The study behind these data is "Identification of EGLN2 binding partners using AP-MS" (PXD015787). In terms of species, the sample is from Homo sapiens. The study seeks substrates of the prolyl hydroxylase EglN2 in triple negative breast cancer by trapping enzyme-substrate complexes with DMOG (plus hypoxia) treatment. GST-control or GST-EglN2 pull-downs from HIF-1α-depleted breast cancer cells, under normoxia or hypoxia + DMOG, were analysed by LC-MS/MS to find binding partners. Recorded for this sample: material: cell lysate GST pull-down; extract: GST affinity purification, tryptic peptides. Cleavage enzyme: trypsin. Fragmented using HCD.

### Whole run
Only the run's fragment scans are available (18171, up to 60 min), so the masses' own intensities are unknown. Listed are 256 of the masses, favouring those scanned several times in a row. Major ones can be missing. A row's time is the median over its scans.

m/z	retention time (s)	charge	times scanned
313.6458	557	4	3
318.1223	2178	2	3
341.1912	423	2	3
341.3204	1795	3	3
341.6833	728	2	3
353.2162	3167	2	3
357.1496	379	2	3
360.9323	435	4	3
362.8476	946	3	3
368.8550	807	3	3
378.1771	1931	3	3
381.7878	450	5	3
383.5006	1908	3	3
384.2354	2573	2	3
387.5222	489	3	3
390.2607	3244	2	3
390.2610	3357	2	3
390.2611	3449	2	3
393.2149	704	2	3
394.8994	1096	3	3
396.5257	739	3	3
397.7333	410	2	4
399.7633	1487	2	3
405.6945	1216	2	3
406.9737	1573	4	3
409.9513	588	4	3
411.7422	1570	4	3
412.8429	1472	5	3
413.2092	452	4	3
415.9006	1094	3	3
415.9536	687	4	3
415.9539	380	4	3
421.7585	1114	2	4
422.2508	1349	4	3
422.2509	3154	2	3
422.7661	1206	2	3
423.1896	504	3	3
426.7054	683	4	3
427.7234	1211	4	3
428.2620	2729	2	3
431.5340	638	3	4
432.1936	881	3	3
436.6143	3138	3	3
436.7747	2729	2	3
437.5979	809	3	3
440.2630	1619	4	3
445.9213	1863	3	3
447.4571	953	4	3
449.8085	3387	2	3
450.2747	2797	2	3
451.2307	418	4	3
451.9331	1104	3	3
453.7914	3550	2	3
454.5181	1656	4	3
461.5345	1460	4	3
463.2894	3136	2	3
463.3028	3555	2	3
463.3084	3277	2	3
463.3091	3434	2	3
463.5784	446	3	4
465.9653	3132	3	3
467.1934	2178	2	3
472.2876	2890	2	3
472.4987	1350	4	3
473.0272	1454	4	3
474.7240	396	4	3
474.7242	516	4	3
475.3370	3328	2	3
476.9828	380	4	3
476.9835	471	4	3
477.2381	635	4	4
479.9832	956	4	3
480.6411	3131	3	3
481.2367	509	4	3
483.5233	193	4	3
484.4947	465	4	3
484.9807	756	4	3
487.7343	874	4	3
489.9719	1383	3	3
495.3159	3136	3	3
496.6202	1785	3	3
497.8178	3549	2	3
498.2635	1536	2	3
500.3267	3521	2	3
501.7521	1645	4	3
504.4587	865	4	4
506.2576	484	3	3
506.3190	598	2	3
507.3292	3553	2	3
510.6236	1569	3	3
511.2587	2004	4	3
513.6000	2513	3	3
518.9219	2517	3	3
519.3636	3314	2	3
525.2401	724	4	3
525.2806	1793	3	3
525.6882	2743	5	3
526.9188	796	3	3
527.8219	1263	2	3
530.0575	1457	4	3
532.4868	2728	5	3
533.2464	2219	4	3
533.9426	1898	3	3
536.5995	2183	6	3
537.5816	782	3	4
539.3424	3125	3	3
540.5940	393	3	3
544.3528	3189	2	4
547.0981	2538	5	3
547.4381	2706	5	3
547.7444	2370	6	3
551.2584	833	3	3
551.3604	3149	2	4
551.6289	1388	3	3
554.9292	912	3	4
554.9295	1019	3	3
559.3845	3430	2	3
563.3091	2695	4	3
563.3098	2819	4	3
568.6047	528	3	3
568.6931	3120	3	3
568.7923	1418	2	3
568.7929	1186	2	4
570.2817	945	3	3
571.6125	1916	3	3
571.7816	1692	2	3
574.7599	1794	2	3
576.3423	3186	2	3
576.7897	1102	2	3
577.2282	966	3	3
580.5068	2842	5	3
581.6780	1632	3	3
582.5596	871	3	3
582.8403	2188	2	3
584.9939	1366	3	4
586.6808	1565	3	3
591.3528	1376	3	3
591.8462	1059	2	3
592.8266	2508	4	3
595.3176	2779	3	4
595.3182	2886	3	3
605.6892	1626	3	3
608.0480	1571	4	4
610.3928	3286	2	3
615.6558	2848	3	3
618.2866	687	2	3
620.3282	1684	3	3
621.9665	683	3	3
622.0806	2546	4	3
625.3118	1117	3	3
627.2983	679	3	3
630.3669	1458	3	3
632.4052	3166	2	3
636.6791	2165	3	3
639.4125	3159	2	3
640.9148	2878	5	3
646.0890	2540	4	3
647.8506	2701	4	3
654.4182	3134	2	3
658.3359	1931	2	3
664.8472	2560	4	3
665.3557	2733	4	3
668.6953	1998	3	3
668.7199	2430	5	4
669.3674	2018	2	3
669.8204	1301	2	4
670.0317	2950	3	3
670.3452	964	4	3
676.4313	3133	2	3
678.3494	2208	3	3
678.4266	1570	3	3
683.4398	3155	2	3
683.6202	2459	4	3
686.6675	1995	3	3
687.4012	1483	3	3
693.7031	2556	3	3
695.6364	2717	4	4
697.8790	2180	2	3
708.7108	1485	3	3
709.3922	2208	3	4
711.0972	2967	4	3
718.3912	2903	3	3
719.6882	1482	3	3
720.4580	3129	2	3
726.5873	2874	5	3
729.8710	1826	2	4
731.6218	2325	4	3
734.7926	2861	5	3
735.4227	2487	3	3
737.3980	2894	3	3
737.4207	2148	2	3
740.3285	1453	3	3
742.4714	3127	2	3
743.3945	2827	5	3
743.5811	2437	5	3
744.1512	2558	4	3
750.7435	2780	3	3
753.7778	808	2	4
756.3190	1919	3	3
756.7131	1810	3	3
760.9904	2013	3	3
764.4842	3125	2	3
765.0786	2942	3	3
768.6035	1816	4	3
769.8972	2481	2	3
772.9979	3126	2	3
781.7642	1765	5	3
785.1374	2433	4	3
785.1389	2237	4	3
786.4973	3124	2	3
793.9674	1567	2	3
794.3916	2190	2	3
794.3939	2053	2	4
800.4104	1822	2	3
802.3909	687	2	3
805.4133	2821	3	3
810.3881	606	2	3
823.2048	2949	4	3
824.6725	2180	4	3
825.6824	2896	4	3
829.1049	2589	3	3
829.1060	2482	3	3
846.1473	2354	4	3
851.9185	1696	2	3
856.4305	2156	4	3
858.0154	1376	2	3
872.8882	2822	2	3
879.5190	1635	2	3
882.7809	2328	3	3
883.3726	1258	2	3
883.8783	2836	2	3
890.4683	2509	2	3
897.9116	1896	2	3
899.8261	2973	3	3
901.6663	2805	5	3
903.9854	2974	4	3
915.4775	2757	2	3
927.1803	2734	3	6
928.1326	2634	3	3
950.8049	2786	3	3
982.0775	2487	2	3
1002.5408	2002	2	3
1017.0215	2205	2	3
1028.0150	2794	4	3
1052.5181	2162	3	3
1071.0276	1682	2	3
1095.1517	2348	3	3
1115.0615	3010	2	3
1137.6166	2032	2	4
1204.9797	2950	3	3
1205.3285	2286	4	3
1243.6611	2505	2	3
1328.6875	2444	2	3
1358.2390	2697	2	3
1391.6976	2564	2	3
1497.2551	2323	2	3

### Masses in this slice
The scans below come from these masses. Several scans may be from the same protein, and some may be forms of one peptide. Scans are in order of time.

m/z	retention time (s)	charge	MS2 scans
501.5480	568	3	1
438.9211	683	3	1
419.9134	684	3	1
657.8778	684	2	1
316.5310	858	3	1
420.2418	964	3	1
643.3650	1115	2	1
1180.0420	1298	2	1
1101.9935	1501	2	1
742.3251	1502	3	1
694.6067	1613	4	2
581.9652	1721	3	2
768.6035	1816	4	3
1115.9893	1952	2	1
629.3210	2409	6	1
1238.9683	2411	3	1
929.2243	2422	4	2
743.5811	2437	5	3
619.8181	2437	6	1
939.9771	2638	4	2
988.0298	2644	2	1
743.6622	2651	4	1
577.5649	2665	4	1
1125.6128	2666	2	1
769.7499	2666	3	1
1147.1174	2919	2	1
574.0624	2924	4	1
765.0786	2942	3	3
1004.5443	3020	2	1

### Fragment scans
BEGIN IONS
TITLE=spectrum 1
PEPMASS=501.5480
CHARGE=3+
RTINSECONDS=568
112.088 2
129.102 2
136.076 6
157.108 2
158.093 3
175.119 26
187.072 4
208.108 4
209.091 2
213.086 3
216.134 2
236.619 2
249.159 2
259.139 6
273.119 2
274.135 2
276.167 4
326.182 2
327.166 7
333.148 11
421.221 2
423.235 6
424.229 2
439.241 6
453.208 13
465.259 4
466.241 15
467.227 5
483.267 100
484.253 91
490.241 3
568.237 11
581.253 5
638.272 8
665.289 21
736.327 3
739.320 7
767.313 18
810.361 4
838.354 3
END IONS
ID: RYTC(cam)GEAPDYDR
Confidence: almost certain, 99%
Protein: Glutathione S-transferase Mu 3 (GSTM3, P21266)
Explained peaks:
112.088: immonium R-NH3
136.076: immonium Y
157.108: y1-H2O+
158.093: y1-NH3+
175.119: y1+
273.119: y2-NH3+
333.148: y5++
421.221: b3+
453.208: y3+
568.237: y4+
581.253: b4+
638.272: b5+
665.289: y5+
736.327: y6+
739.320: a6+
767.313: b6+
810.361: a7+
838.354: b7+

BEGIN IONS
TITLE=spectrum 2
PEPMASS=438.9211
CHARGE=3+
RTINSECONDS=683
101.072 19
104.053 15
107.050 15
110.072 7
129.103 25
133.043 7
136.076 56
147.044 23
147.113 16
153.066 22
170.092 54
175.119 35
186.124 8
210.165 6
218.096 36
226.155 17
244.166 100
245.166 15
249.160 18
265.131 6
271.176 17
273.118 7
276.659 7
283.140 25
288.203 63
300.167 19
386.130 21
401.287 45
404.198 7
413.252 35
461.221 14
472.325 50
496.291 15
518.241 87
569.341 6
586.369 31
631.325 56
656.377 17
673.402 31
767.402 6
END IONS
ID: (cam)-NKITQSNAILR
Confidence: about even, 55%
Runners-up: NK(cam)ITQSNAILR, less likely, 20%; other, less likely, 25%
Too few site-determining ions to place the modification firmly.
Protein: Glutathione S-transferase Mu 3 (GSTM3, P21266), if the peptide is right
Explained peaks, assuming the first:
101.072: immonium Q
175.119: y1+
271.176: y2-NH3+
273.118: SNA internal
283.140: b2-NH3+
288.203: y2+
300.167: b2+
401.287: y3+
413.252: b3+
472.325: y4+
496.291: b4-H2O+
569.341: y5-NH3+
586.369: y5+
656.377: y6-NH3+
673.402: y6+

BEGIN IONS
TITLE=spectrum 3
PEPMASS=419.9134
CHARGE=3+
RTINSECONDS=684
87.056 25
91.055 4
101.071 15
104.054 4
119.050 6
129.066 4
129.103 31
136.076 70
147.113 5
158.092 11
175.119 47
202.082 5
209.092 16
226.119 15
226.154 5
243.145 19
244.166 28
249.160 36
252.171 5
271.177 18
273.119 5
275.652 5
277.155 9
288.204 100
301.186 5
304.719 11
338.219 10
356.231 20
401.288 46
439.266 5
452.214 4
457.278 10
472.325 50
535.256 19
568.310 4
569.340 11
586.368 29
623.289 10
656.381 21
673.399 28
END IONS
ID: NKITQSNAILR
Confidence: almost certain, 99%
Protein: Glutathione S-transferase Mu 3 (GSTM3, P21266)
Explained peaks:
87.056: a1+
101.071: immonium Q
158.092: y1-NH3+
175.119: y1+
202.082: SN internal
226.119: b2-NH3+
243.145: b2+
271.177: y2-NH3+
273.119: SNA internal
288.204: y2+
338.219: b3-H2O+
356.231: b3+
401.288: y3+
439.266: b4-H2O+
457.278: b4+
472.325: y4+
568.310: b5-NH3+
569.340: y5-NH3+
586.368: y5+
656.381: y6-NH3+
673.399: y6+

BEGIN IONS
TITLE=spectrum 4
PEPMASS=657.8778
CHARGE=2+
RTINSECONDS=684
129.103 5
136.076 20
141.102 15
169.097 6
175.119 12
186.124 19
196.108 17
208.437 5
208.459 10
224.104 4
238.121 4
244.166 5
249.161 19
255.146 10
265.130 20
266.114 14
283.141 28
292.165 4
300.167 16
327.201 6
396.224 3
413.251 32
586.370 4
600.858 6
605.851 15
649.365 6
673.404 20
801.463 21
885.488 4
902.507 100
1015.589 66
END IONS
Compared with scan 3, the neutral mass is about 57.02 Da heavier. The peaks in common include scan 3's y1+, y5+ and y6+. Moved by the same mass: that scan's b2+ to 300.167, b3+ to 413.251.
ID: NK(cam)ITQSNAILR
Confidence: more likely than not, 75%
Runners-up: (cam)-NKITQSNAILR, less likely, 15%
Too few site-determining ions to place the modification firmly.
Protein: Glutathione S-transferase Mu 3 (GSTM3, P21266)
Explained peaks, assuming the first:
175.119: y1+
283.141: b2-NH3+
300.167: b2+
396.224: b3-NH3+
413.251: b3+
586.370: y5+
600.858: y10++
649.365: precursor-NH3++
673.404: y6+
801.463: y7+
885.488: y8-NH3+
902.507: y8+
1015.589: y9+

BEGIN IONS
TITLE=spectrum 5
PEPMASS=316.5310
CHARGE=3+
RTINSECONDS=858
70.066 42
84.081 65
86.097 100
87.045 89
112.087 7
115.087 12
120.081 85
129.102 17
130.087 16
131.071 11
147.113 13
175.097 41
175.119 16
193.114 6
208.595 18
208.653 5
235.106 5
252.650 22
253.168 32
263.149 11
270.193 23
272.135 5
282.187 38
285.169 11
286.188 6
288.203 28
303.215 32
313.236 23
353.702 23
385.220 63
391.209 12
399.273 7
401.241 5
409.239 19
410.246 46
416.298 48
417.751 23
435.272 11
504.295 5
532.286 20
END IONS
ID: DLRFRLK
Confidence: less likely, 20%
Runners-up: DLRFRIK, less likely, 20%; DLRFLRK, less likely, 20%; other, about even, 40%
Protein: DnaJ homolog subfamily B member 11 (DNAJB11, Q9UBS4) (or a close relative), if the peptide is right
Explained peaks, assuming the first:
84.081: immonium K-NH3
86.097: immonium L/I
112.087: immonium R-NH3
120.081: immonium F
129.102: y1-H2O+
130.087: y1-NH3+
147.113: y1+
193.114: b3++
208.653: y3++
282.187: y4++
385.220: b3+
399.273: y3-NH3+
401.241: b6++
416.298: y3+
504.295: a4+
532.286: b4+

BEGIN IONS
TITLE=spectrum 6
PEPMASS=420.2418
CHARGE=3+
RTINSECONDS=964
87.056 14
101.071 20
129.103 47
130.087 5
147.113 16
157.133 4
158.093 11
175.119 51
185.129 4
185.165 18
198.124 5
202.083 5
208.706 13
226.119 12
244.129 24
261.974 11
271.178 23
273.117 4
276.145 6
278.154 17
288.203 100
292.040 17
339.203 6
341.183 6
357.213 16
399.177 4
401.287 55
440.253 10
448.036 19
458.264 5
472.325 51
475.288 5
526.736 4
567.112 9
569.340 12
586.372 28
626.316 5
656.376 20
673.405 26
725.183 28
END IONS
Compared with scan 3, the neutral mass is about 0.99 Da heavier. Shared peaks include that scan's y1+, y2+, y3+, y4+, y5+ and y6+. Moved by the same mass: that scan's b2+ to 244.129, b3+ to 357.213, b4+ to 458.264.
ID: N(deam)KITQSNAILR
Confidence: almost certain, 98%
Protein: Glutathione S-transferase Mu 3 (GSTM3, P21266)
Explained peaks:
87.056: immonium N
101.071: immonium Q
157.133: AI-CO internal
158.093: y1-NH3+
175.119: y1+
185.129: AI internal
202.083: SN internal
226.119: b2-H2O+
244.129: b2+
271.178: y2-NH3+
273.117: SNA internal
288.203: y2+
339.203: b3-H2O+
357.213: b3+
401.287: y3+
440.253: b4-H2O+
458.264: b4+
472.325: y4+
569.340: y5-NH3+
586.372: y5+
656.376: y6-NH3+
673.405: y6+

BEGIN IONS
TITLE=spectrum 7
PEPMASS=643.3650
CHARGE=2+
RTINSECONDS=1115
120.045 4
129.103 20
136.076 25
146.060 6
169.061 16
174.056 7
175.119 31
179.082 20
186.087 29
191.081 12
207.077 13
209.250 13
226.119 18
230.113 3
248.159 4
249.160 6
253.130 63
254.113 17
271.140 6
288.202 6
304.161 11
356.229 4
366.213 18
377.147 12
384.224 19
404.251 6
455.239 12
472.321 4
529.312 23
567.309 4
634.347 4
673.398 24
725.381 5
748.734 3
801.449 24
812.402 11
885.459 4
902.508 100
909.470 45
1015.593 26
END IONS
Compared with scan 3, this peptide measures about 28.00 Da heavier. Shared peaks include that scan's y1+, y2+, y4+ and y6+. Moved by the same mass: scan 3's b2+ to 271.140, b3+ to 384.224.
ID: (fo)-NKITQSNAILR
Confidence: highly likely, 85%
Runners-up: other, less likely, 15%
Protein: Glutathione S-transferase Mu 3 (GSTM3, P21266)
Explained peaks:
175.119: y1+
186.087: NA internal
230.113: TQ internal
253.130: b2-H2O+
254.113: b2-NH3+
271.140: b2+
288.202: y2+
356.229: a3+
366.213: b3-H2O+
384.224: b3+
472.321: y4+
673.398: y6+
801.449: y7+
885.459: b8+
902.508: y8+
1015.593: y9+

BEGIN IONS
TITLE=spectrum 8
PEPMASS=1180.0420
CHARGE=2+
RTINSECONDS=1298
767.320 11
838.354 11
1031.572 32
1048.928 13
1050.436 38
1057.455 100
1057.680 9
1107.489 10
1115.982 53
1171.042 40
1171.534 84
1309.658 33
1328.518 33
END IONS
Against scan 1, the neutral mass is about 856.45 Da heavier. Shared peaks include scan 1's b6+ and b7+. Shifted by that mass: that scan's y1+ to 1031.572 (y8+ here), y3+ to 1309.658 (y10+ here).
ID: RYTC(cam)GEAPDYDRSQWLDVK
Confidence: highly likely, 90%
Protein: Glutathione S-transferase Mu 3 (GSTM3, P21266)
Explained peaks:
767.320: b6+
838.354: b7+
1031.572: y8+
1048.928: b17-NH3++
1050.436: b9+
1057.455: b17++
1171.042: precursor-H2O++
1171.534: precursor-NH3++
1309.658: y10+
1328.518: b11+

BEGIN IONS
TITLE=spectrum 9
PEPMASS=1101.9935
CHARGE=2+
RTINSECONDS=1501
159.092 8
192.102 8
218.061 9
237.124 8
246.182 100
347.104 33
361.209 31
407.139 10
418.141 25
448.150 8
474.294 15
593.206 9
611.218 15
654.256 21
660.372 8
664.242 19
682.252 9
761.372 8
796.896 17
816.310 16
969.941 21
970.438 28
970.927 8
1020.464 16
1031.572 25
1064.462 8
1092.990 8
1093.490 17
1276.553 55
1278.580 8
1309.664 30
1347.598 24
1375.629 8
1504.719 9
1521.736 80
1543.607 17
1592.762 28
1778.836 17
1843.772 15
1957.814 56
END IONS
Relative to scan 8, the neutral mass is about 156.10 Da lighter. The peaks in common include that scan's y8+ and y10+. Shifted by that mass: that scan's b6+ to 611.218 (b5+ here), b7+ to 682.252 (b6+ here).
ID: YTC(cam)GEAPDYDRSQWLDVK
Confidence: almost certain, 99%
Protein: Glutathione S-transferase Mu 3 (GSTM3, P21266)
Explained peaks:
159.092: immonium W
218.061: C(cam)G internal
237.124: a2+
246.182: y2+
347.104: C(cam)GE internal
361.209: y3+
407.139: b3-H2O+
418.141: C(cam)GEA internal
448.150: TC(cam)GE internal
474.294: y4+
593.206: b5-H2O+
611.218: b5+
654.256: a6+
660.372: y5+
664.242: b6-H2O+
682.252: b6+
761.372: y12++
796.896: y13++
969.941: y16++
970.438: y16++ isotope
1020.464: y17++
1031.572: y8+
1092.990: precursor-H2O++
1093.490: precursor-NH3++
1309.664: y10+
1504.719: y12-NH3+
1521.736: y12+
1543.607: b13+
1592.762: y13+
1778.836: y15+
1957.814: b16+

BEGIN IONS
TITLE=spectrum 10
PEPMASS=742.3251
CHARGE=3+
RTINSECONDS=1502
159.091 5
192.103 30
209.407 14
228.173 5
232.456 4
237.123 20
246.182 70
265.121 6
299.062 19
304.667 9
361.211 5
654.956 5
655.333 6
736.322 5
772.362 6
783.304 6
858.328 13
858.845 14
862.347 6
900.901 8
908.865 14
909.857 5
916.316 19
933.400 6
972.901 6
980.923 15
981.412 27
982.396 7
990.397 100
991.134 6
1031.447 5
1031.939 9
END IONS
ID: YTC(cam)GEAPDYDRSQWLDVK + a sodium ion in place of a proton (+21.982 Da) (site open)
Confidence: about even, 40%
Runners-up: other, about even, 60%
Protein: Glutathione S-transferase Mu 3 (GSTM3, P21266), if the peptide is right
Explained peaks:
159.091: immonium W
228.173: y2-H2O+
237.123: a2+
246.182: y2+
265.121: b2+
361.211: y3+
655.333: y10++
736.322: precursor-H2O+++
772.362: y12++
783.304: b13++
900.901: y15++
916.316: b8+
980.923: y16++
990.397: b16++
1031.447: y17++

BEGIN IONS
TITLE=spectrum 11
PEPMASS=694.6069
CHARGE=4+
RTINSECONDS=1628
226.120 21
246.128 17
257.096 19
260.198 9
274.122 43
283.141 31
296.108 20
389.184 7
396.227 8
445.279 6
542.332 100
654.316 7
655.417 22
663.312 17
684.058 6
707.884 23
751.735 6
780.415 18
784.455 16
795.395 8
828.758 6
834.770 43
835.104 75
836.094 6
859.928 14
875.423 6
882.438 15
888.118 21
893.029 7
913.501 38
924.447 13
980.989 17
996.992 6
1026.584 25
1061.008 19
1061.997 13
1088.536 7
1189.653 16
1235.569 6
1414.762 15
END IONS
ID: LC(cam)YSSDHEKLKPQYLEELPGQLK
Confidence: almost certain, 99%
Protein: Glutathione S-transferase Mu 3 (GSTM3, P21266)
Explained peaks:
226.120: PQ internal
246.128: a2+
260.198: y2+
274.122: b2+
283.141: PGQ internal
389.184: PQY internal
396.227: LPGQ internal
445.279: y4+
542.332: y5+
655.417: y6+
684.058: y17+++
707.884: y12++
780.415: y20+++
784.455: y7+
834.770: y21+++
835.104: y21+++ isotope
875.423: b14++
888.118: y22+++
913.501: y8+
1026.584: y9+
1061.008: b17++
1189.653: y10+
1414.762: y12+

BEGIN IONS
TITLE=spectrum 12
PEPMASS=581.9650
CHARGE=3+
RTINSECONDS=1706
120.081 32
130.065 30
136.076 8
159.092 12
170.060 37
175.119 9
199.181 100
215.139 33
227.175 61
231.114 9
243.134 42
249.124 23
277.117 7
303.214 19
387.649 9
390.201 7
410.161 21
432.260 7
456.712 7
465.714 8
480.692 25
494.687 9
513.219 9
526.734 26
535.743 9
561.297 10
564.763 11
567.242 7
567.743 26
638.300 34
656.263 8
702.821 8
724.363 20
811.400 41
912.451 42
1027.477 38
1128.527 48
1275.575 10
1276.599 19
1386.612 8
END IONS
ID: LLLEFTDTSYEEKR
Confidence: almost certain, 99%
Protein: Glutathione S-transferase Mu 3 (GSTM3, P21266)
Explained peaks:
120.081: immonium F
136.076: immonium Y
175.119: y1+
199.181: a2+
215.139: LE-CO internal
227.175: b2+
231.114: FT-H2O internal
243.134: LE internal
249.124: FT internal
303.214: y2+
390.201: LEF internal
432.260: y3+
561.297: y4+
564.763: y9++
638.300: y10++
702.821: y11++
724.363: y5+
811.400: y6+
912.451: y7+
1027.477: y8+
1128.527: y9+
1275.575: y10+
1386.612: y11-H2O+

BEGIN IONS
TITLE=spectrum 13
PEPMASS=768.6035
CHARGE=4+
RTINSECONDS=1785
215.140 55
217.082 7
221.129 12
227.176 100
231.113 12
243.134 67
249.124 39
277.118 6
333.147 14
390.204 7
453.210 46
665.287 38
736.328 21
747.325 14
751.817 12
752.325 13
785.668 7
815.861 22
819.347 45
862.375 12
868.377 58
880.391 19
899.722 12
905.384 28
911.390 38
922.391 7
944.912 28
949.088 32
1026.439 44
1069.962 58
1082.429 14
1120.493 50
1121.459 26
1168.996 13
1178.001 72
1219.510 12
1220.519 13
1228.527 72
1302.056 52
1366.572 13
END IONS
Compared with scan 12, this peptide measures about 1327.51 Da heavier. Recurring here: scan 12's b2+. Shifted by that mass, divided by the ion's charge: that scan's y9++ to 1228.527 (y20++ here), y10++ to 1302.056 (y21++ here), y11++ to 1366.572 (y22++ here).
ID: LLLEFTDTSYEEKRYTC(cam)GEAPDYDR
Confidence: almost certain, 99%
Protein: Glutathione S-transferase Mu 3 (GSTM3, P21266)
Explained peaks:
215.140: LE-CO internal
217.082: TD internal
221.129: FT-CO internal
227.176: b2+
231.113: FT-H2O internal
243.134: LE internal
249.124: FT internal
277.118: EF internal
333.147: y5++
390.204: LEF internal
453.210: y3+
665.287: y5+
736.328: y6+
747.325: y18+++
751.817: y12++
752.325: y12++ isotope
785.668: y19+++
815.861: y13++
819.347: y20+++
868.377: y21+++
880.391: y14++
911.390: y22+++
922.391: y8+
944.912: y15++
949.088: y23+++
1026.439: y16++
1069.962: y17++
1082.429: y9+
1120.493: y18++
1168.996: y19-H2O++
1178.001: y19++
1219.510: y20-H2O++
1228.527: y20++
1302.056: y21++
1366.572: y22++

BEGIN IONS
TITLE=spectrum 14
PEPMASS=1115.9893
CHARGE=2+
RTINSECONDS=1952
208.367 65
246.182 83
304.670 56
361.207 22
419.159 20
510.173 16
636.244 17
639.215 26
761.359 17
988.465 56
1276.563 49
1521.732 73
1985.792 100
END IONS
ID: (fo)-YTC(cam)GEAPDYDRSQWLDVK
Confidence: about even, 40%
Runners-up: other, about even, 60%
Protein: Glutathione S-transferase Mu 3 (GSTM3, P21266), if the peptide is right
Explained peaks:
246.182: y2+
361.207: y3+
510.173: b4+
639.215: b5+
761.359: y12++
1521.732: y12+
1985.792: b16+

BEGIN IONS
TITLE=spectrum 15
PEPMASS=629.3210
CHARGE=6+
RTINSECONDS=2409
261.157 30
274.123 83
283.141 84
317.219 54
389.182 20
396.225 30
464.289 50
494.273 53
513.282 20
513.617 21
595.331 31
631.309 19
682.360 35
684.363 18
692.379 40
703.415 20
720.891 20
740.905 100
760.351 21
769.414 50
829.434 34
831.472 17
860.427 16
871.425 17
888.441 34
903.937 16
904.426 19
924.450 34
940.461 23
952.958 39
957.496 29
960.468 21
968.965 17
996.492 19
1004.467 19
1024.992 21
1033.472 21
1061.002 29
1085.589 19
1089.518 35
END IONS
ID: LC(cam)YSSDHEK(cam)LKPQYLEELPGQLKQFSMFLGK
Confidence: less likely, 10%
Runners-up: LC(cam)YSSDHEKLK(cam)PQYLEELPGQLKQFSMFLGK, less likely, 10%; LC(cam)YSSDH(cam)EKLKPQYLEELPGQLKQFSMFLGK, less likely, 10%; LC(cam)YSSD(cam)HEKLKPQYLEELPGQLKQFSMFLGK, less likely, 5%; other, more likely than not, 65%
Too few site-determining ions to place the modification firmly.
Protein: Glutathione S-transferase Mu 3 (GSTM3, P21266), if the peptide is right
Explained peaks, assuming the first:
274.123: b2+
283.141: PGQ internal
317.219: y3+
389.182: PQY internal
396.225: LPGQ internal
464.289: y4+
494.273: y13+++
595.331: y5+
631.309: PQYLE internal
682.360: y6+
692.379: y12++
740.905: y13++
760.351: PQYLEE internal
829.434: y7+
903.937: b14++
940.461: y8-NH3+
957.496: y8+
960.468: b15++
1024.992: b16++
1085.589: y9+
1089.518: b17++

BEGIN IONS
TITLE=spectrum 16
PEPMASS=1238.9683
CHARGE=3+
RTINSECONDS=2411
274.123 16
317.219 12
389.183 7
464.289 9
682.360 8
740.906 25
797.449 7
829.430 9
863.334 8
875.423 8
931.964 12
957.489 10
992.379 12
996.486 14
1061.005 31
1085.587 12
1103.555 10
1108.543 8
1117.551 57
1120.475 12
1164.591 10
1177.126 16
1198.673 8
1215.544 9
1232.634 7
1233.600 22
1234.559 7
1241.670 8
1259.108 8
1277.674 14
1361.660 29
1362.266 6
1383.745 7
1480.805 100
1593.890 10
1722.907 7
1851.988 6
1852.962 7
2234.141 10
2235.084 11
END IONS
ID: LC(cam)YSSDHEKLKPQYLEELPGQLKQFSMFLGK picked at isotope +1
Confidence: almost certain, 99%
Protein: Glutathione S-transferase Mu 3 (GSTM3, P21266)
Explained peaks:
274.123: b2+
317.219: y3+
389.183: PQY internal
464.289: y4+
682.360: y6+
740.906: y13++
797.449: y14++
829.430: y7+
863.334: b7+
875.423: b14++
931.964: b15++
957.489: y8+
992.379: b8+
996.486: b16++
1061.005: b17++
1085.587: y9+
1108.543: b18-H2O++
1117.551: b18++
1120.475: b9+
1177.126: y20++
1198.673: y10+
1215.544: b10-H2O+
1232.634: precursor-H2O+++
1361.660: b11+
1383.745: y12+
1480.805: y13+
1593.890: y14+
1851.988: y16+

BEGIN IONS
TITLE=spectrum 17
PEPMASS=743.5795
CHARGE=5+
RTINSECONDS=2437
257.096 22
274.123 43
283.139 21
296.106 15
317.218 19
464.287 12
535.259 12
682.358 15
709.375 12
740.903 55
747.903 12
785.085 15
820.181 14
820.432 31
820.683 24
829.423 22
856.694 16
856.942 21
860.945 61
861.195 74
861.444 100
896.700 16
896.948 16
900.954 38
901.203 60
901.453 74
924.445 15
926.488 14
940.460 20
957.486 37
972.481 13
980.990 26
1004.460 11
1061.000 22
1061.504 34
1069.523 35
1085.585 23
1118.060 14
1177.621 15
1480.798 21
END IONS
Compared with scan 11, the neutral mass is about 938.46 Da heavier. The peaks in common include that scan's b2+ and b17++. Moved by the same mass: scan 11's y5+ to 1480.798 (y13+ here).
ID: LC(cam)YSSDHEKLKPQYLEELPGQLKQFSMFLGK
Confidence: highly likely, 90%
Protein: Glutathione S-transferase Mu 3 (GSTM3, P21266)
Explained peaks:
274.123: b2+
283.139: PGQ internal
317.218: y3+
464.287: y4+
682.358: y6+
740.903: y13++
785.085: y20+++
829.423: y7+
926.488: y16++
940.460: y8-NH3+
957.486: y8+
1061.000: b17++
1061.504: b17++ isotope
1085.585: y9+
1480.798: y13+

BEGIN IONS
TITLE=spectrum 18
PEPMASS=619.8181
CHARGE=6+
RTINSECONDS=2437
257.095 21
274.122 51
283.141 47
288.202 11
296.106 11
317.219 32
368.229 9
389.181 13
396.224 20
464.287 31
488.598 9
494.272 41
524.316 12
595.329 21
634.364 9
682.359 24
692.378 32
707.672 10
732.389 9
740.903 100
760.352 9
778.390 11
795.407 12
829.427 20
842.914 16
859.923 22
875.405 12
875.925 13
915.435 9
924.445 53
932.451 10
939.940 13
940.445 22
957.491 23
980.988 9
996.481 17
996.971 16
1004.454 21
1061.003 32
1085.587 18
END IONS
Same neutral mass as scan 17, at another charge and at about the same time. Shared peaks include that scan's b17++, y3+, y4+, y6+, y7+, y8+, y9+ and y13++.
ID: LC(cam)YSSDHEKLKPQYLEELPGQLKQFSMFLGK
Confidence: highly likely, 90%
Protein: Glutathione S-transferase Mu 3 (GSTM3, P21266)
Explained peaks:
274.122: b2+
283.141: PGQ internal
317.219: y3+
389.181: PQY internal
396.224: LPGQ internal
464.287: y4+
494.272: y13+++
524.316: PGQLK internal
595.329: y5+
682.359: y6+
692.378: y12++
707.672: b17+++
732.389: y13-NH3++
740.903: y13++
760.352: PQYLEE internal
829.427: y7+
957.491: y8+
996.481: b16++
1061.003: b17++
1085.587: y9+

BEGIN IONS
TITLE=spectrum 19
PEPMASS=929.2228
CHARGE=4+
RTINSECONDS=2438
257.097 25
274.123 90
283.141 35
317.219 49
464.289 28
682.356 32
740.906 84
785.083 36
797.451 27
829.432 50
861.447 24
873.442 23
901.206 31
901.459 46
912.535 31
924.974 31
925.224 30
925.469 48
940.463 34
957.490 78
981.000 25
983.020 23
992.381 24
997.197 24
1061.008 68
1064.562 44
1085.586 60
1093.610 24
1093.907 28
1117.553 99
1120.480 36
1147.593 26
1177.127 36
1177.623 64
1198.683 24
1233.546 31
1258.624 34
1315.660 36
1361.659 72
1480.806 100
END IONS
Same neutral mass as scan 17, at another charge and at about the same time. The peaks in common include that scan's y4+, y6+, y7+, y8+, y9+, y13+, y13++ and y20+++.
ID: LC(cam)YSSDHEKLKPQYLEELPGQLKQFSMFLGK
Confidence: almost certain, 99%
Protein: Glutathione S-transferase Mu 3 (GSTM3, P21266)
Explained peaks:
274.123: b2+
283.141: PGQ internal
317.219: y3+
464.289: y4+
682.356: y6+
740.906: y13++
785.083: y20+++
797.451: y14++
829.432: y7+
924.974: precursor-NH3++++
925.224: precursor-NH3++++ isotope
925.469: precursor-NH3++++ 2nd isotope
940.463: y8-NH3+
957.490: y8+
992.381: b8+
1061.008: b17++
1064.562: y18++
1085.586: y9+
1117.553: b18++
1120.480: b9+
1147.593: y29+++
1177.127: y20++
1177.623: y20++ isotope
1258.624: b21++
1361.659: b11+
1480.806: y13+

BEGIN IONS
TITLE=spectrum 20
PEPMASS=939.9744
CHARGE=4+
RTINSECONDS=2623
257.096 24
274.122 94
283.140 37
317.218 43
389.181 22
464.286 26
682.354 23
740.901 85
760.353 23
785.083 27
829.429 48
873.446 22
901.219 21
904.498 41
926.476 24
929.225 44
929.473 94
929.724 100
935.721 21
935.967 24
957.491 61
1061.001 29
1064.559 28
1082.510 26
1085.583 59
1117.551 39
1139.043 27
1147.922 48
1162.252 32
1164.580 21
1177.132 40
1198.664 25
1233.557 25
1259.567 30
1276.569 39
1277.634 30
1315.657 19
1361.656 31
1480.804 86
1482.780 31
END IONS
ID: LC(cam)YSSDHEKLK(carb)PQYLEELPGQLKQFSMFLGK
Confidence: less likely, 20%
Runners-up: LC(cam)YSSDHEK(carb)LKPQYLEELPGQLKQFSMFLGK, less likely, 15%; other, more likely than not, 65%
Too few site-determining ions to place the modification firmly.
Protein: Glutathione S-transferase Mu 3 (GSTM3, P21266), if the peptide is right
Explained peaks, assuming the first:
274.122: b2+
283.140: PGQ internal
317.218: y3+
389.181: PQY internal
464.286: y4+
682.354: y6+
740.901: y13++
760.353: PQYLEE internal
785.083: y20+++
829.429: y7+
926.476: y16++
935.721: precursor-NH3++++
935.967: precursor-NH3++++ isotope
957.491: y8+
1064.559: y18++
1082.510: b17++
1085.583: y9+
1139.043: b18++
1177.132: y20++
1198.664: y10+
1233.557: b10+
1480.804: y13+

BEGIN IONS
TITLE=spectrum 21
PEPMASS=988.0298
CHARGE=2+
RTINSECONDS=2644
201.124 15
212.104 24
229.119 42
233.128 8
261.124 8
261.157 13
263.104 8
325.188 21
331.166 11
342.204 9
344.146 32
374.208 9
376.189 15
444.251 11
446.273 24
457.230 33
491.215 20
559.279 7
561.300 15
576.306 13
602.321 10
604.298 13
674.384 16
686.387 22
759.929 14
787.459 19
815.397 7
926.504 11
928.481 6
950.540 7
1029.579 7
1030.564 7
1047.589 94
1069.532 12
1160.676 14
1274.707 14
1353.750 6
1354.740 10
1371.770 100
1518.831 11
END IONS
ID: LDLDFPNLPYLLDGKNK
Confidence: almost certain, 99%
Protein: Glutathione S-transferase Mu 3 (GSTM3, P21266)
Explained peaks:
201.124: a2+
212.104: PN internal
229.119: b2+
233.128: PY-CO internal
261.124: PY internal
261.157: y2+
263.104: DF internal
325.188: PNL internal
342.204: b3+
344.146: DLD internal
374.208: LPY internal
376.189: LDF internal
446.273: y4+
457.230: b4+
491.215: DLDF internal
561.300: y5+
576.306: a5+
602.321: PYLLD internal
604.298: b5+
674.384: y6+
686.387: y12++
759.929: y13++
787.459: y7+
815.397: b7+
928.481: b8+
950.540: y8+
1029.579: y9-H2O+
1030.564: y9-NH3+
1047.589: y9+
1160.676: y10+
1274.707: y11+
1353.750: y12-H2O+
1354.740: y12-NH3+
1371.770: y12+
1518.831: y13+

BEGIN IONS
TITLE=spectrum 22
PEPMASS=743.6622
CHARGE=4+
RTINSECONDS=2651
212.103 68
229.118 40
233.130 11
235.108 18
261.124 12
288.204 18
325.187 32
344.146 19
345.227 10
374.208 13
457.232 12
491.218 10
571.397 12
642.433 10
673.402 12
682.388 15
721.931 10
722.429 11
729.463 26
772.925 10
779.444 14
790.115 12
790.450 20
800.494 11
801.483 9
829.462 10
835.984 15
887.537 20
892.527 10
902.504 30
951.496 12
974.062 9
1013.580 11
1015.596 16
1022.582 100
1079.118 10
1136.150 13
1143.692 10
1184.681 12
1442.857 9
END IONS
Against scan 21, this peptide measures about 996.57 Da heavier. The peaks in common include scan 21's b2+ and b4+. Shifted by that mass, divided by the ion's charge: scan 21's y4+ to 1442.857 (y13+ here), y12++ to 1184.681 (y21++ here).
ID: LDLDFPNLPYLLDGKNKITQSNAILR
Confidence: almost certain, 99%
Protein: Glutathione S-transferase Mu 3 (GSTM3, P21266)
Explained peaks:
212.103: PN internal
229.118: b2+
233.130: PY-CO internal
261.124: PY internal
288.204: y2+
325.187: PNL internal
344.146: DLD internal
374.208: LPY internal
457.232: b4+
491.218: DLDF internal
673.402: y6+
721.931: y13++
722.429: y13++ isotope
779.444: y14++
790.115: y21+++
790.450: y21+++ isotope
835.984: y15++
892.527: y16++
902.504: y8+
974.062: y17++
1013.580: y18-H2O++
1015.596: y9+
1022.582: y18++
1079.118: y19++
1136.150: y20++
1143.692: y10+
1184.681: y21++
1442.857: y13+

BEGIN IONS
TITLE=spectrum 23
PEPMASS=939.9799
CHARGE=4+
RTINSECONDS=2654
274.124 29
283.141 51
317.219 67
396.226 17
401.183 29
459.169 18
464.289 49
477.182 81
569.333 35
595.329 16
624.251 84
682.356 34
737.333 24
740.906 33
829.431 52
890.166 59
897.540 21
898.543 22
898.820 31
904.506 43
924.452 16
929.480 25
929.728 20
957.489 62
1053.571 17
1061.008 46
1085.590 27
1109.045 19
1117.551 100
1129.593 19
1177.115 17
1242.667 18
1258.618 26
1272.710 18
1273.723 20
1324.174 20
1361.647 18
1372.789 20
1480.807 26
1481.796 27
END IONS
ID: LC(cam)YSSDHEK(carb)LKPQYLEELPGQLKQFSMFLGK
Confidence: less likely, 20%
Runners-up: LC(cam)YSSDHEKLK(carb)PQYLEELPGQLKQFSMFLGK, less likely, 10%; other, more likely than not, 70%
Too few site-determining ions to place the modification firmly.
Protein: Glutathione S-transferase Mu 3 (GSTM3, P21266), if the peptide is right
Explained peaks, assuming the first:
274.124: b2+
283.141: PGQ internal
317.219: y3+
396.226: LPGQ internal
464.289: y4+
595.329: y5+
682.356: y6+
740.906: y13++
829.431: y7+
957.489: y8+
1085.590: y9+
1177.115: y20++
1480.807: y13+

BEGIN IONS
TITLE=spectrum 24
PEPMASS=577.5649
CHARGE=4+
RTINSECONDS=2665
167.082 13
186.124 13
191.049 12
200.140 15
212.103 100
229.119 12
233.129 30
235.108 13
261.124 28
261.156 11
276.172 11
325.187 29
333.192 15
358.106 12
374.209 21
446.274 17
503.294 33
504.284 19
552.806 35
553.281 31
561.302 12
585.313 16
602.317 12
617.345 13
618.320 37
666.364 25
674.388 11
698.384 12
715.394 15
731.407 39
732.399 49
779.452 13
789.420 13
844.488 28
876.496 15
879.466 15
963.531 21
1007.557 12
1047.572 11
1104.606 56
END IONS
ID: FKLDLDFPNLPYLLDGK(cam)NK
Confidence: about even, 60%
Runners-up: FKLDLDFPNLPYLLD(cam)GKNK, less likely, 10%; other, less likely, 30%
Too few site-determining ions to place the modification firmly.
Protein: Glutathione S-transferase Mu 3 (GSTM3, P21266), if the peptide is right
Explained peaks, assuming the first:
186.124: b3-H2O++
212.103: PN internal
229.119: LD internal
233.129: PY-CO internal
261.124: PY internal
261.156: y2+
276.172: b2+
325.187: PNL internal
374.209: LPY internal
446.274: y3+
503.294: y4+
504.284: b4+
552.806: y9++
602.317: b10++
618.320: y5+
666.364: y11++
698.384: PNLPYL internal
731.407: y6+
732.399: b6+
844.488: y7+
879.466: b7+
1007.557: y8+
1104.606: y9+

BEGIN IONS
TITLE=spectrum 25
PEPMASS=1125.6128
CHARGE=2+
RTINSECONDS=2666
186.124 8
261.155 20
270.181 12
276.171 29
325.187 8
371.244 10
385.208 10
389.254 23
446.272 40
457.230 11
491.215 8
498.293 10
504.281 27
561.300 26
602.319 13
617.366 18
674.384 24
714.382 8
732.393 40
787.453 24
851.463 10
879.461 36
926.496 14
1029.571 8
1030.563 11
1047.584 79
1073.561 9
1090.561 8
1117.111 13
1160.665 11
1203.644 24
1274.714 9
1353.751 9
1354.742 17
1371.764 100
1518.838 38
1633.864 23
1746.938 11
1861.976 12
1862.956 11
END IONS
Relative to scan 21, this peptide measures about 275.17 Da heavier. The peaks in common include that scan's y4+, y5+, y6+, y9+, y10+, y11+, y12+ and y13+. Moved by the same mass: that scan's b2+ to 504.281 (b4+ here), b3+ to 617.366 (b5+ here), b4+ to 732.393 (b6+ here), b5+ to 879.461 (b7+ here), b7+ to 1090.561 (b9+ here).
ID: FKLDLDFPNLPYLLDGKNK
Confidence: almost certain, 99%
Protein: Glutathione S-transferase Mu 3 (GSTM3, P21266)
Explained peaks:
186.124: GK internal
261.155: y2+
276.171: b2+
325.187: PNL internal
371.244: b3-H2O+
389.254: b3+
446.272: y4+
457.230: LDLD internal
491.215: DLDF internal
504.281: b4+
561.300: y5+
602.319: b10++
617.366: b5+
674.384: y6+
714.382: b6-H2O+
732.393: b6+
851.463: a7+
879.461: b7+
1029.571: y9-H2O+
1030.563: y9-NH3+
1047.584: y9+
1090.561: b9+
1160.665: y10+
1203.644: b10+
1274.714: y11+
1353.751: y12-H2O+
1354.742: y12-NH3+
1371.764: y12+
1518.838: y13+
1633.864: y14+
1746.938: y15+
1861.976: b16+

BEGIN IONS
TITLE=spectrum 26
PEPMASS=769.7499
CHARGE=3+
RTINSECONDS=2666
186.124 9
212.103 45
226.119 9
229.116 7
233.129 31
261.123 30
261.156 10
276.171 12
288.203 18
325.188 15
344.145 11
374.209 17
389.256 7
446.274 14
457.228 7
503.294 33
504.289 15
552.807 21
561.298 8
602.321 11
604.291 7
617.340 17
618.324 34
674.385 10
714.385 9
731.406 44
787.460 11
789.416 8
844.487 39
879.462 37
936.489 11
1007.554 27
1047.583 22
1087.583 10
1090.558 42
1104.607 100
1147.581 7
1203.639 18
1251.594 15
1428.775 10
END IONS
Compared with scan 25, the neutral mass is about 57.02 Da heavier. Recurring here: that scan's b2+, b3+, b4+, b7+, b9+, b10+, b10++ and y2+. Shifted by that mass: that scan's y4+ to 503.294, y5+ to 618.324, y6+ to 731.406, y9+ to 1104.607, y12+ to 1428.775.
ID: FKLDLDFPNLPYLLDGK(cam)NK
Confidence: more likely than not, 70%
Runners-up: other, less likely, 30%
Protein: Glutathione S-transferase Mu 3 (GSTM3, P21266), if the peptide is right
Explained peaks:
186.124: b3-H2O++
212.103: PN internal
233.129: PY-CO internal
261.123: PY internal
261.156: y2+
276.171: b2+
325.188: PNL internal
344.145: DLD internal
374.209: LPY internal
389.256: b3+
446.274: y3+
457.228: LDLD internal
503.294: y4+
504.289: b4+
552.807: y9++
602.321: b10++
618.324: y5+
714.385: b6-H2O+
731.406: y6+
844.487: y7+
879.462: b7+
1007.554: y8+
1087.583: y9-NH3+
1090.558: b9+
1104.607: y9+
1203.639: b10+
1428.775: y12+

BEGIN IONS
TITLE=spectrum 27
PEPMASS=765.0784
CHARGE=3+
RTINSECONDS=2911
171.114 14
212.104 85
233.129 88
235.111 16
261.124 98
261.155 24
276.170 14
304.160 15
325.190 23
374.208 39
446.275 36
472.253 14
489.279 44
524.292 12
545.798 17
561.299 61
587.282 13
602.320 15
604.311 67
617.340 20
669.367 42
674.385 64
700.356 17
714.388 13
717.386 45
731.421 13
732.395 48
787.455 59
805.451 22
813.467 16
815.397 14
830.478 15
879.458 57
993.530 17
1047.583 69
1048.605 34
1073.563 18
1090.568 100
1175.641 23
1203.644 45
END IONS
Against scan 25, this peptide measures about 43.00 Da heavier. Shared peaks include that scan's b2+, b6+, b7+, b9+, b10+, b10++ and y2+. Moved by the same mass: that scan's y4+ to 489.279, y5+ to 604.311, y6+ to 717.386.
ID: FKLDLDFPNLPYLLDGK(carb)NK
Confidence: highly likely, 90%
Protein: Glutathione S-transferase Mu 3 (GSTM3, P21266)
Explained peaks:
212.104: PN internal
233.129: PY-CO internal
261.124: PY internal
261.155: y2+
276.170: b2+
374.208: LPY internal
472.253: y4-NH3+
489.279: y4+
545.798: y9++
587.282: y5-NH3+
602.320: b10++
604.311: y5+
700.356: y6-NH3+
714.388: b6-H2O+
717.386: y6+
732.395: b6+
830.478: y7+
879.458: b7+
993.530: y8+
1073.563: y18++
1090.568: b9+
1175.641: a10+
1203.644: b10+

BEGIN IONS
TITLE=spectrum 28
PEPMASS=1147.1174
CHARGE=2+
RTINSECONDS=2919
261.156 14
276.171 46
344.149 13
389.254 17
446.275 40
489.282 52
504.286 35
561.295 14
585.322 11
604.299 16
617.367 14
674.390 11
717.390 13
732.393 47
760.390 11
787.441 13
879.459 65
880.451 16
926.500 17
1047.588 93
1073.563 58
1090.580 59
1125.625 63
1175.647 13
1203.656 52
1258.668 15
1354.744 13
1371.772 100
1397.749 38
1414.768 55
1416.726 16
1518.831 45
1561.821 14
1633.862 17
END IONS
Same neutral mass as scan 27, at another charge and at about the same time. The peaks in common include that scan's b6+, b7+, b10+, y2+, y4+, y5+, y6+ and y18++.
ID: FKLDLDFPNLPYLLDGK(carb)NK
Confidence: highly likely, 85%
Runners-up: other, less likely, 15%
Protein: Glutathione S-transferase Mu 3 (GSTM3, P21266)
Explained peaks:
261.156: y2+
276.171: b2+
389.254: b3+
489.282: y4+
504.286: b4+
604.299: y5+
617.367: b5+
717.390: y6+
732.393: b6+
879.459: b7+
1073.563: y18++
1090.580: y9+
1175.647: a10+
1203.656: b10+
1397.749: y12-NH3+
1414.768: y12+
1561.821: y13+

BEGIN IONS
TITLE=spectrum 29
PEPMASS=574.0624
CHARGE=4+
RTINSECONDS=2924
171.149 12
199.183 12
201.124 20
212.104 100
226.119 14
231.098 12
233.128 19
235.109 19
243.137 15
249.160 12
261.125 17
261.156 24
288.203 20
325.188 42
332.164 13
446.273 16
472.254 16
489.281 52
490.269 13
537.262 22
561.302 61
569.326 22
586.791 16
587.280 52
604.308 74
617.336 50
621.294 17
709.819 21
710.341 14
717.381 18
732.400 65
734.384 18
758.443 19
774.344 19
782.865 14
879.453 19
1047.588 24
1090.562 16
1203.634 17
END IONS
ID: FKLDLDFPNLPYLLDGK(carb)NK
Confidence: about even, 40%
Runners-up: other, about even, 60%
Protein: Glutathione S-transferase Mu 3 (GSTM3, P21266), if the peptide is right
Explained peaks:
261.156: y2+
325.188: PNL internal
472.254: y12+++
489.281: y4+
537.262: b9-NH3++
587.280: y5-NH3+
604.308: y5+
717.381: y6+
732.400: b6+
879.453: b7+
1090.562: b9+
1203.634: b10+

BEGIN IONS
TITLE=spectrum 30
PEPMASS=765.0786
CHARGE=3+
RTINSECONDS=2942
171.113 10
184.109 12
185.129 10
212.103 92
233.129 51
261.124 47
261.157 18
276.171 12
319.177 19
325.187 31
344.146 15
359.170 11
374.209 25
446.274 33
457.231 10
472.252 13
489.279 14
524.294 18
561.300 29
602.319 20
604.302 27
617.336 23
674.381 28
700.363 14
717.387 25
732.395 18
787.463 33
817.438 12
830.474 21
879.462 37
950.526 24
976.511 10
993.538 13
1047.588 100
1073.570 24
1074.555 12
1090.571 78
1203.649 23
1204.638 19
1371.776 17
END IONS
The same precursor as scan 27. Shared peaks include that scan's b10++, y2+, y4+, y5+, y6+, y7+, y8+ and y18++.
ID: FKLDLDFPNLPYLLDGK(carb)NK
Confidence: more likely than not, 75%
Runners-up: FK(carb)LDLDFPNLPYLLDGKNK, less likely, 10%; other, less likely, 15%
Too few site-determining ions to place the modification firmly.
Protein: Glutathione S-transferase Mu 3 (GSTM3, P21266)
Explained peaks, assuming the first:
261.157: y2+
276.171: b2+
325.187: PNL internal
344.146: DLD internal
359.170: FPN internal
374.209: LPY internal
457.231: LDLD internal
472.252: y4-NH3+
489.279: y4+
602.319: b10++
604.302: y5+
700.363: y6-NH3+
717.387: y6+
732.395: b6+
830.474: y7+
879.462: b7+
976.511: b8+
993.538: y8+
1073.570: y18++
1090.571: b9+
1203.649: b10+

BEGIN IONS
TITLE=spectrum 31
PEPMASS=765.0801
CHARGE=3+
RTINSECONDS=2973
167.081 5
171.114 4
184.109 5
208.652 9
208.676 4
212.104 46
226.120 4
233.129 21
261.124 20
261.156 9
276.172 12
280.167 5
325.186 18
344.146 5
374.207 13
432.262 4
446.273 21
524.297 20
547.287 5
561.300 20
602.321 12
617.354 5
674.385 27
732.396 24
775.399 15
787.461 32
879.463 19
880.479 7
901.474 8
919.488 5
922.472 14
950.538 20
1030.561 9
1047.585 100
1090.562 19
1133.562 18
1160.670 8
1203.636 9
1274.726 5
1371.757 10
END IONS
Compared with scan 25, this peptide measures about 43.01 Da heavier. Shared peaks include that scan's y2+, y4+, y5+, y6+, y9+, y10+, y11+ and y12+. Shifted by that mass: scan 25's b3+ to 432.262, b4+ to 547.287, b6+ to 775.399, b7+ to 922.472, b9+ to 1133.562.
ID: (carb)-FKLDLDFPNLPYLLDGKNK
Confidence: more likely than not, 75%
Runners-up: other, less likely, 25%
Protein: Glutathione S-transferase Mu 3 (GSTM3, P21266), if the peptide is right
Explained peaks:
184.109: PN-CO internal
212.104: PN internal
233.129: PY-CO internal
261.124: PY internal
261.156: y2+
325.186: PNL internal
344.146: DLD internal
374.207: LPY internal
432.262: b3+
446.273: y4+
524.297: y9++
547.287: b4+
561.300: y5+
602.321: PYLLD internal
674.385: y6+
775.399: b6+
787.461: y7+
922.472: b7+
950.538: y8+
1030.561: y9-NH3+
1047.585: y9+
1133.562: b9+
1160.670: y10+
1274.726: y11+
1371.757: y12+

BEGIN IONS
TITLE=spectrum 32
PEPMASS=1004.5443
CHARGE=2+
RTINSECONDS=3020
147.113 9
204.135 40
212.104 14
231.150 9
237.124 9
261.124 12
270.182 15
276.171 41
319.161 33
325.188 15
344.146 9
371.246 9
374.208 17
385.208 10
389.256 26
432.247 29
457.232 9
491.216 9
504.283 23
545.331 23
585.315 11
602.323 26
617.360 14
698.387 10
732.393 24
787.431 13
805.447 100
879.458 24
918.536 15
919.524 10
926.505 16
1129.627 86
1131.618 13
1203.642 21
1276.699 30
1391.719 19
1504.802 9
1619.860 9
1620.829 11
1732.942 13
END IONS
Relative to scan 25, this peptide measures about 242.14 Da lighter. Shared peaks include scan 25's b2+, b3+, b4+, b5+, b6+, b7+, b10+ and b10++. Moved by the same mass: that scan's y4+ to 204.135 (y2+ here), y5+ to 319.161 (y3+ here), y6+ to 432.247 (y4+ here), y9+ to 805.447 (y7+ here), y10+ to 918.536 (y8+ here).
ID: FKLDLDFPNLPYLLDGK
Confidence: almost certain, 99%
Protein: Glutathione S-transferase Mu 3 (GSTM3, P21266)
Explained peaks:
147.113: y1+
204.135: y2+
212.104: PN internal
261.124: PY internal
276.171: b2+
319.161: y3+
325.188: PNL internal
344.146: DLD internal
371.246: b3-H2O+
374.208: LPY internal
389.256: b3+
432.247: y4+
457.232: LDLD internal
491.216: DLDF internal
504.283: b4+
545.331: y5+
602.323: b10++
617.360: b5+
698.387: PNLPYL internal
732.393: b6+
787.431: y7-H2O+
805.447: y7+
879.458: b7+
918.536: y8+
1129.627: y10+
1203.642: b10+
1276.699: y11+
1391.719: y12+
1504.802: y13+
1732.942: y15+

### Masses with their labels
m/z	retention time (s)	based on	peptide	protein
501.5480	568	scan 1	RYTC(cam)GEAPDYDR	GSTM3
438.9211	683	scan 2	(cam)-NKITQSNAILR (uncertain)	GSTM3, if the peptide is right
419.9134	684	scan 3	NKITQSNAILR	GSTM3
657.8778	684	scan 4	NK(cam)ITQSNAILR (site uncertain)	GSTM3
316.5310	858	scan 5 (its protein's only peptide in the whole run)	DLRFRLK (only a guess)	DNAJB11 (or a close relative), if the peptide is right (rests on one peptide)
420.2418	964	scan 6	N(deam)KITQSNAILR	GSTM3
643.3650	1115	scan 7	(fo)-NKITQSNAILR	GSTM3
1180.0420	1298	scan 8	RYTC(cam)GEAPDYDRSQWLDVK	GSTM3
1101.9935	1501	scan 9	YTC(cam)GEAPDYDRSQWLDVK	GSTM3
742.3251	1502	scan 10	YTC(cam)GEAPDYDRSQWLDVK with a sodium ion in place of a proton (+21.982 Da); the site is not settled (only a guess)	GSTM3, if the peptide is right
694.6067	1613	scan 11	LC(cam)YSSDHEKLKPQYLEELPGQLK	GSTM3
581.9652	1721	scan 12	LLLEFTDTSYEEKR	GSTM3
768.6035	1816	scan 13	LLLEFTDTSYEEKRYTC(cam)GEAPDYDR	GSTM3
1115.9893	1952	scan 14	(fo)-YTC(cam)GEAPDYDRSQWLDVK (only a guess)	GSTM3, if the peptide is right
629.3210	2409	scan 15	LC(cam)YSSDHEK(cam)LKPQYLEELPGQLKQFSMFLGK (only a guess)	GSTM3, if the peptide is right
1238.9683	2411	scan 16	LC(cam)YSSDHEKLKPQYLEELPGQLKQFSMFLGK picked at isotope +1	GSTM3
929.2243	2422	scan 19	LC(cam)YSSDHEKLKPQYLEELPGQLKQFSMFLGK	GSTM3
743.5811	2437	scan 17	LC(cam)YSSDHEKLKPQYLEELPGQLKQFSMFLGK	GSTM3
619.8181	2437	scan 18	LC(cam)YSSDHEKLKPQYLEELPGQLKQFSMFLGK	GSTM3
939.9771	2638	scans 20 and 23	LC(cam)YSSDHEKLK(carb)PQYLEELPGQLKQFSMFLGK (only a guess)	GSTM3, if the peptide is right
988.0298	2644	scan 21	LDLDFPNLPYLLDGKNK	GSTM3
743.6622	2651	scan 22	LDLDFPNLPYLLDGKNKITQSNAILR	GSTM3
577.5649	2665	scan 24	FKLDLDFPNLPYLLDGK(cam)NK (uncertain)	GSTM3, if the peptide is right
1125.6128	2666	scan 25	FKLDLDFPNLPYLLDGKNK	GSTM3
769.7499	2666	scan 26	FKLDLDFPNLPYLLDGK(cam)NK (uncertain)	GSTM3, if the peptide is right
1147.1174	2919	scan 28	FKLDLDFPNLPYLLDGK(carb)NK	GSTM3
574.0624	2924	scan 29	FKLDLDFPNLPYLLDGK(carb)NK (only a guess)	GSTM3, if the peptide is right
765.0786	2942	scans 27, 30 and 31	FKLDLDFPNLPYLLDGK(carb)NK	GSTM3
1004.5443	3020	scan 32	FKLDLDFPNLPYLLDGK	GSTM3

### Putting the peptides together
- Scans 1, 3, 4, 6, 7, 8, 9, 11, 12, 13, 16, 17, 18, 19, 21, 22, 25, 27, 28, 30 and 32: 12 peptides of Glutathione S-transferase Mu 3 (GSTM3, P21266). These scans cover residues 23-82 and 118-148 of its 225 residues. Scans 2, 10, 14, 15, 20, 23, 24, 26, 29 and 31 may belong here too.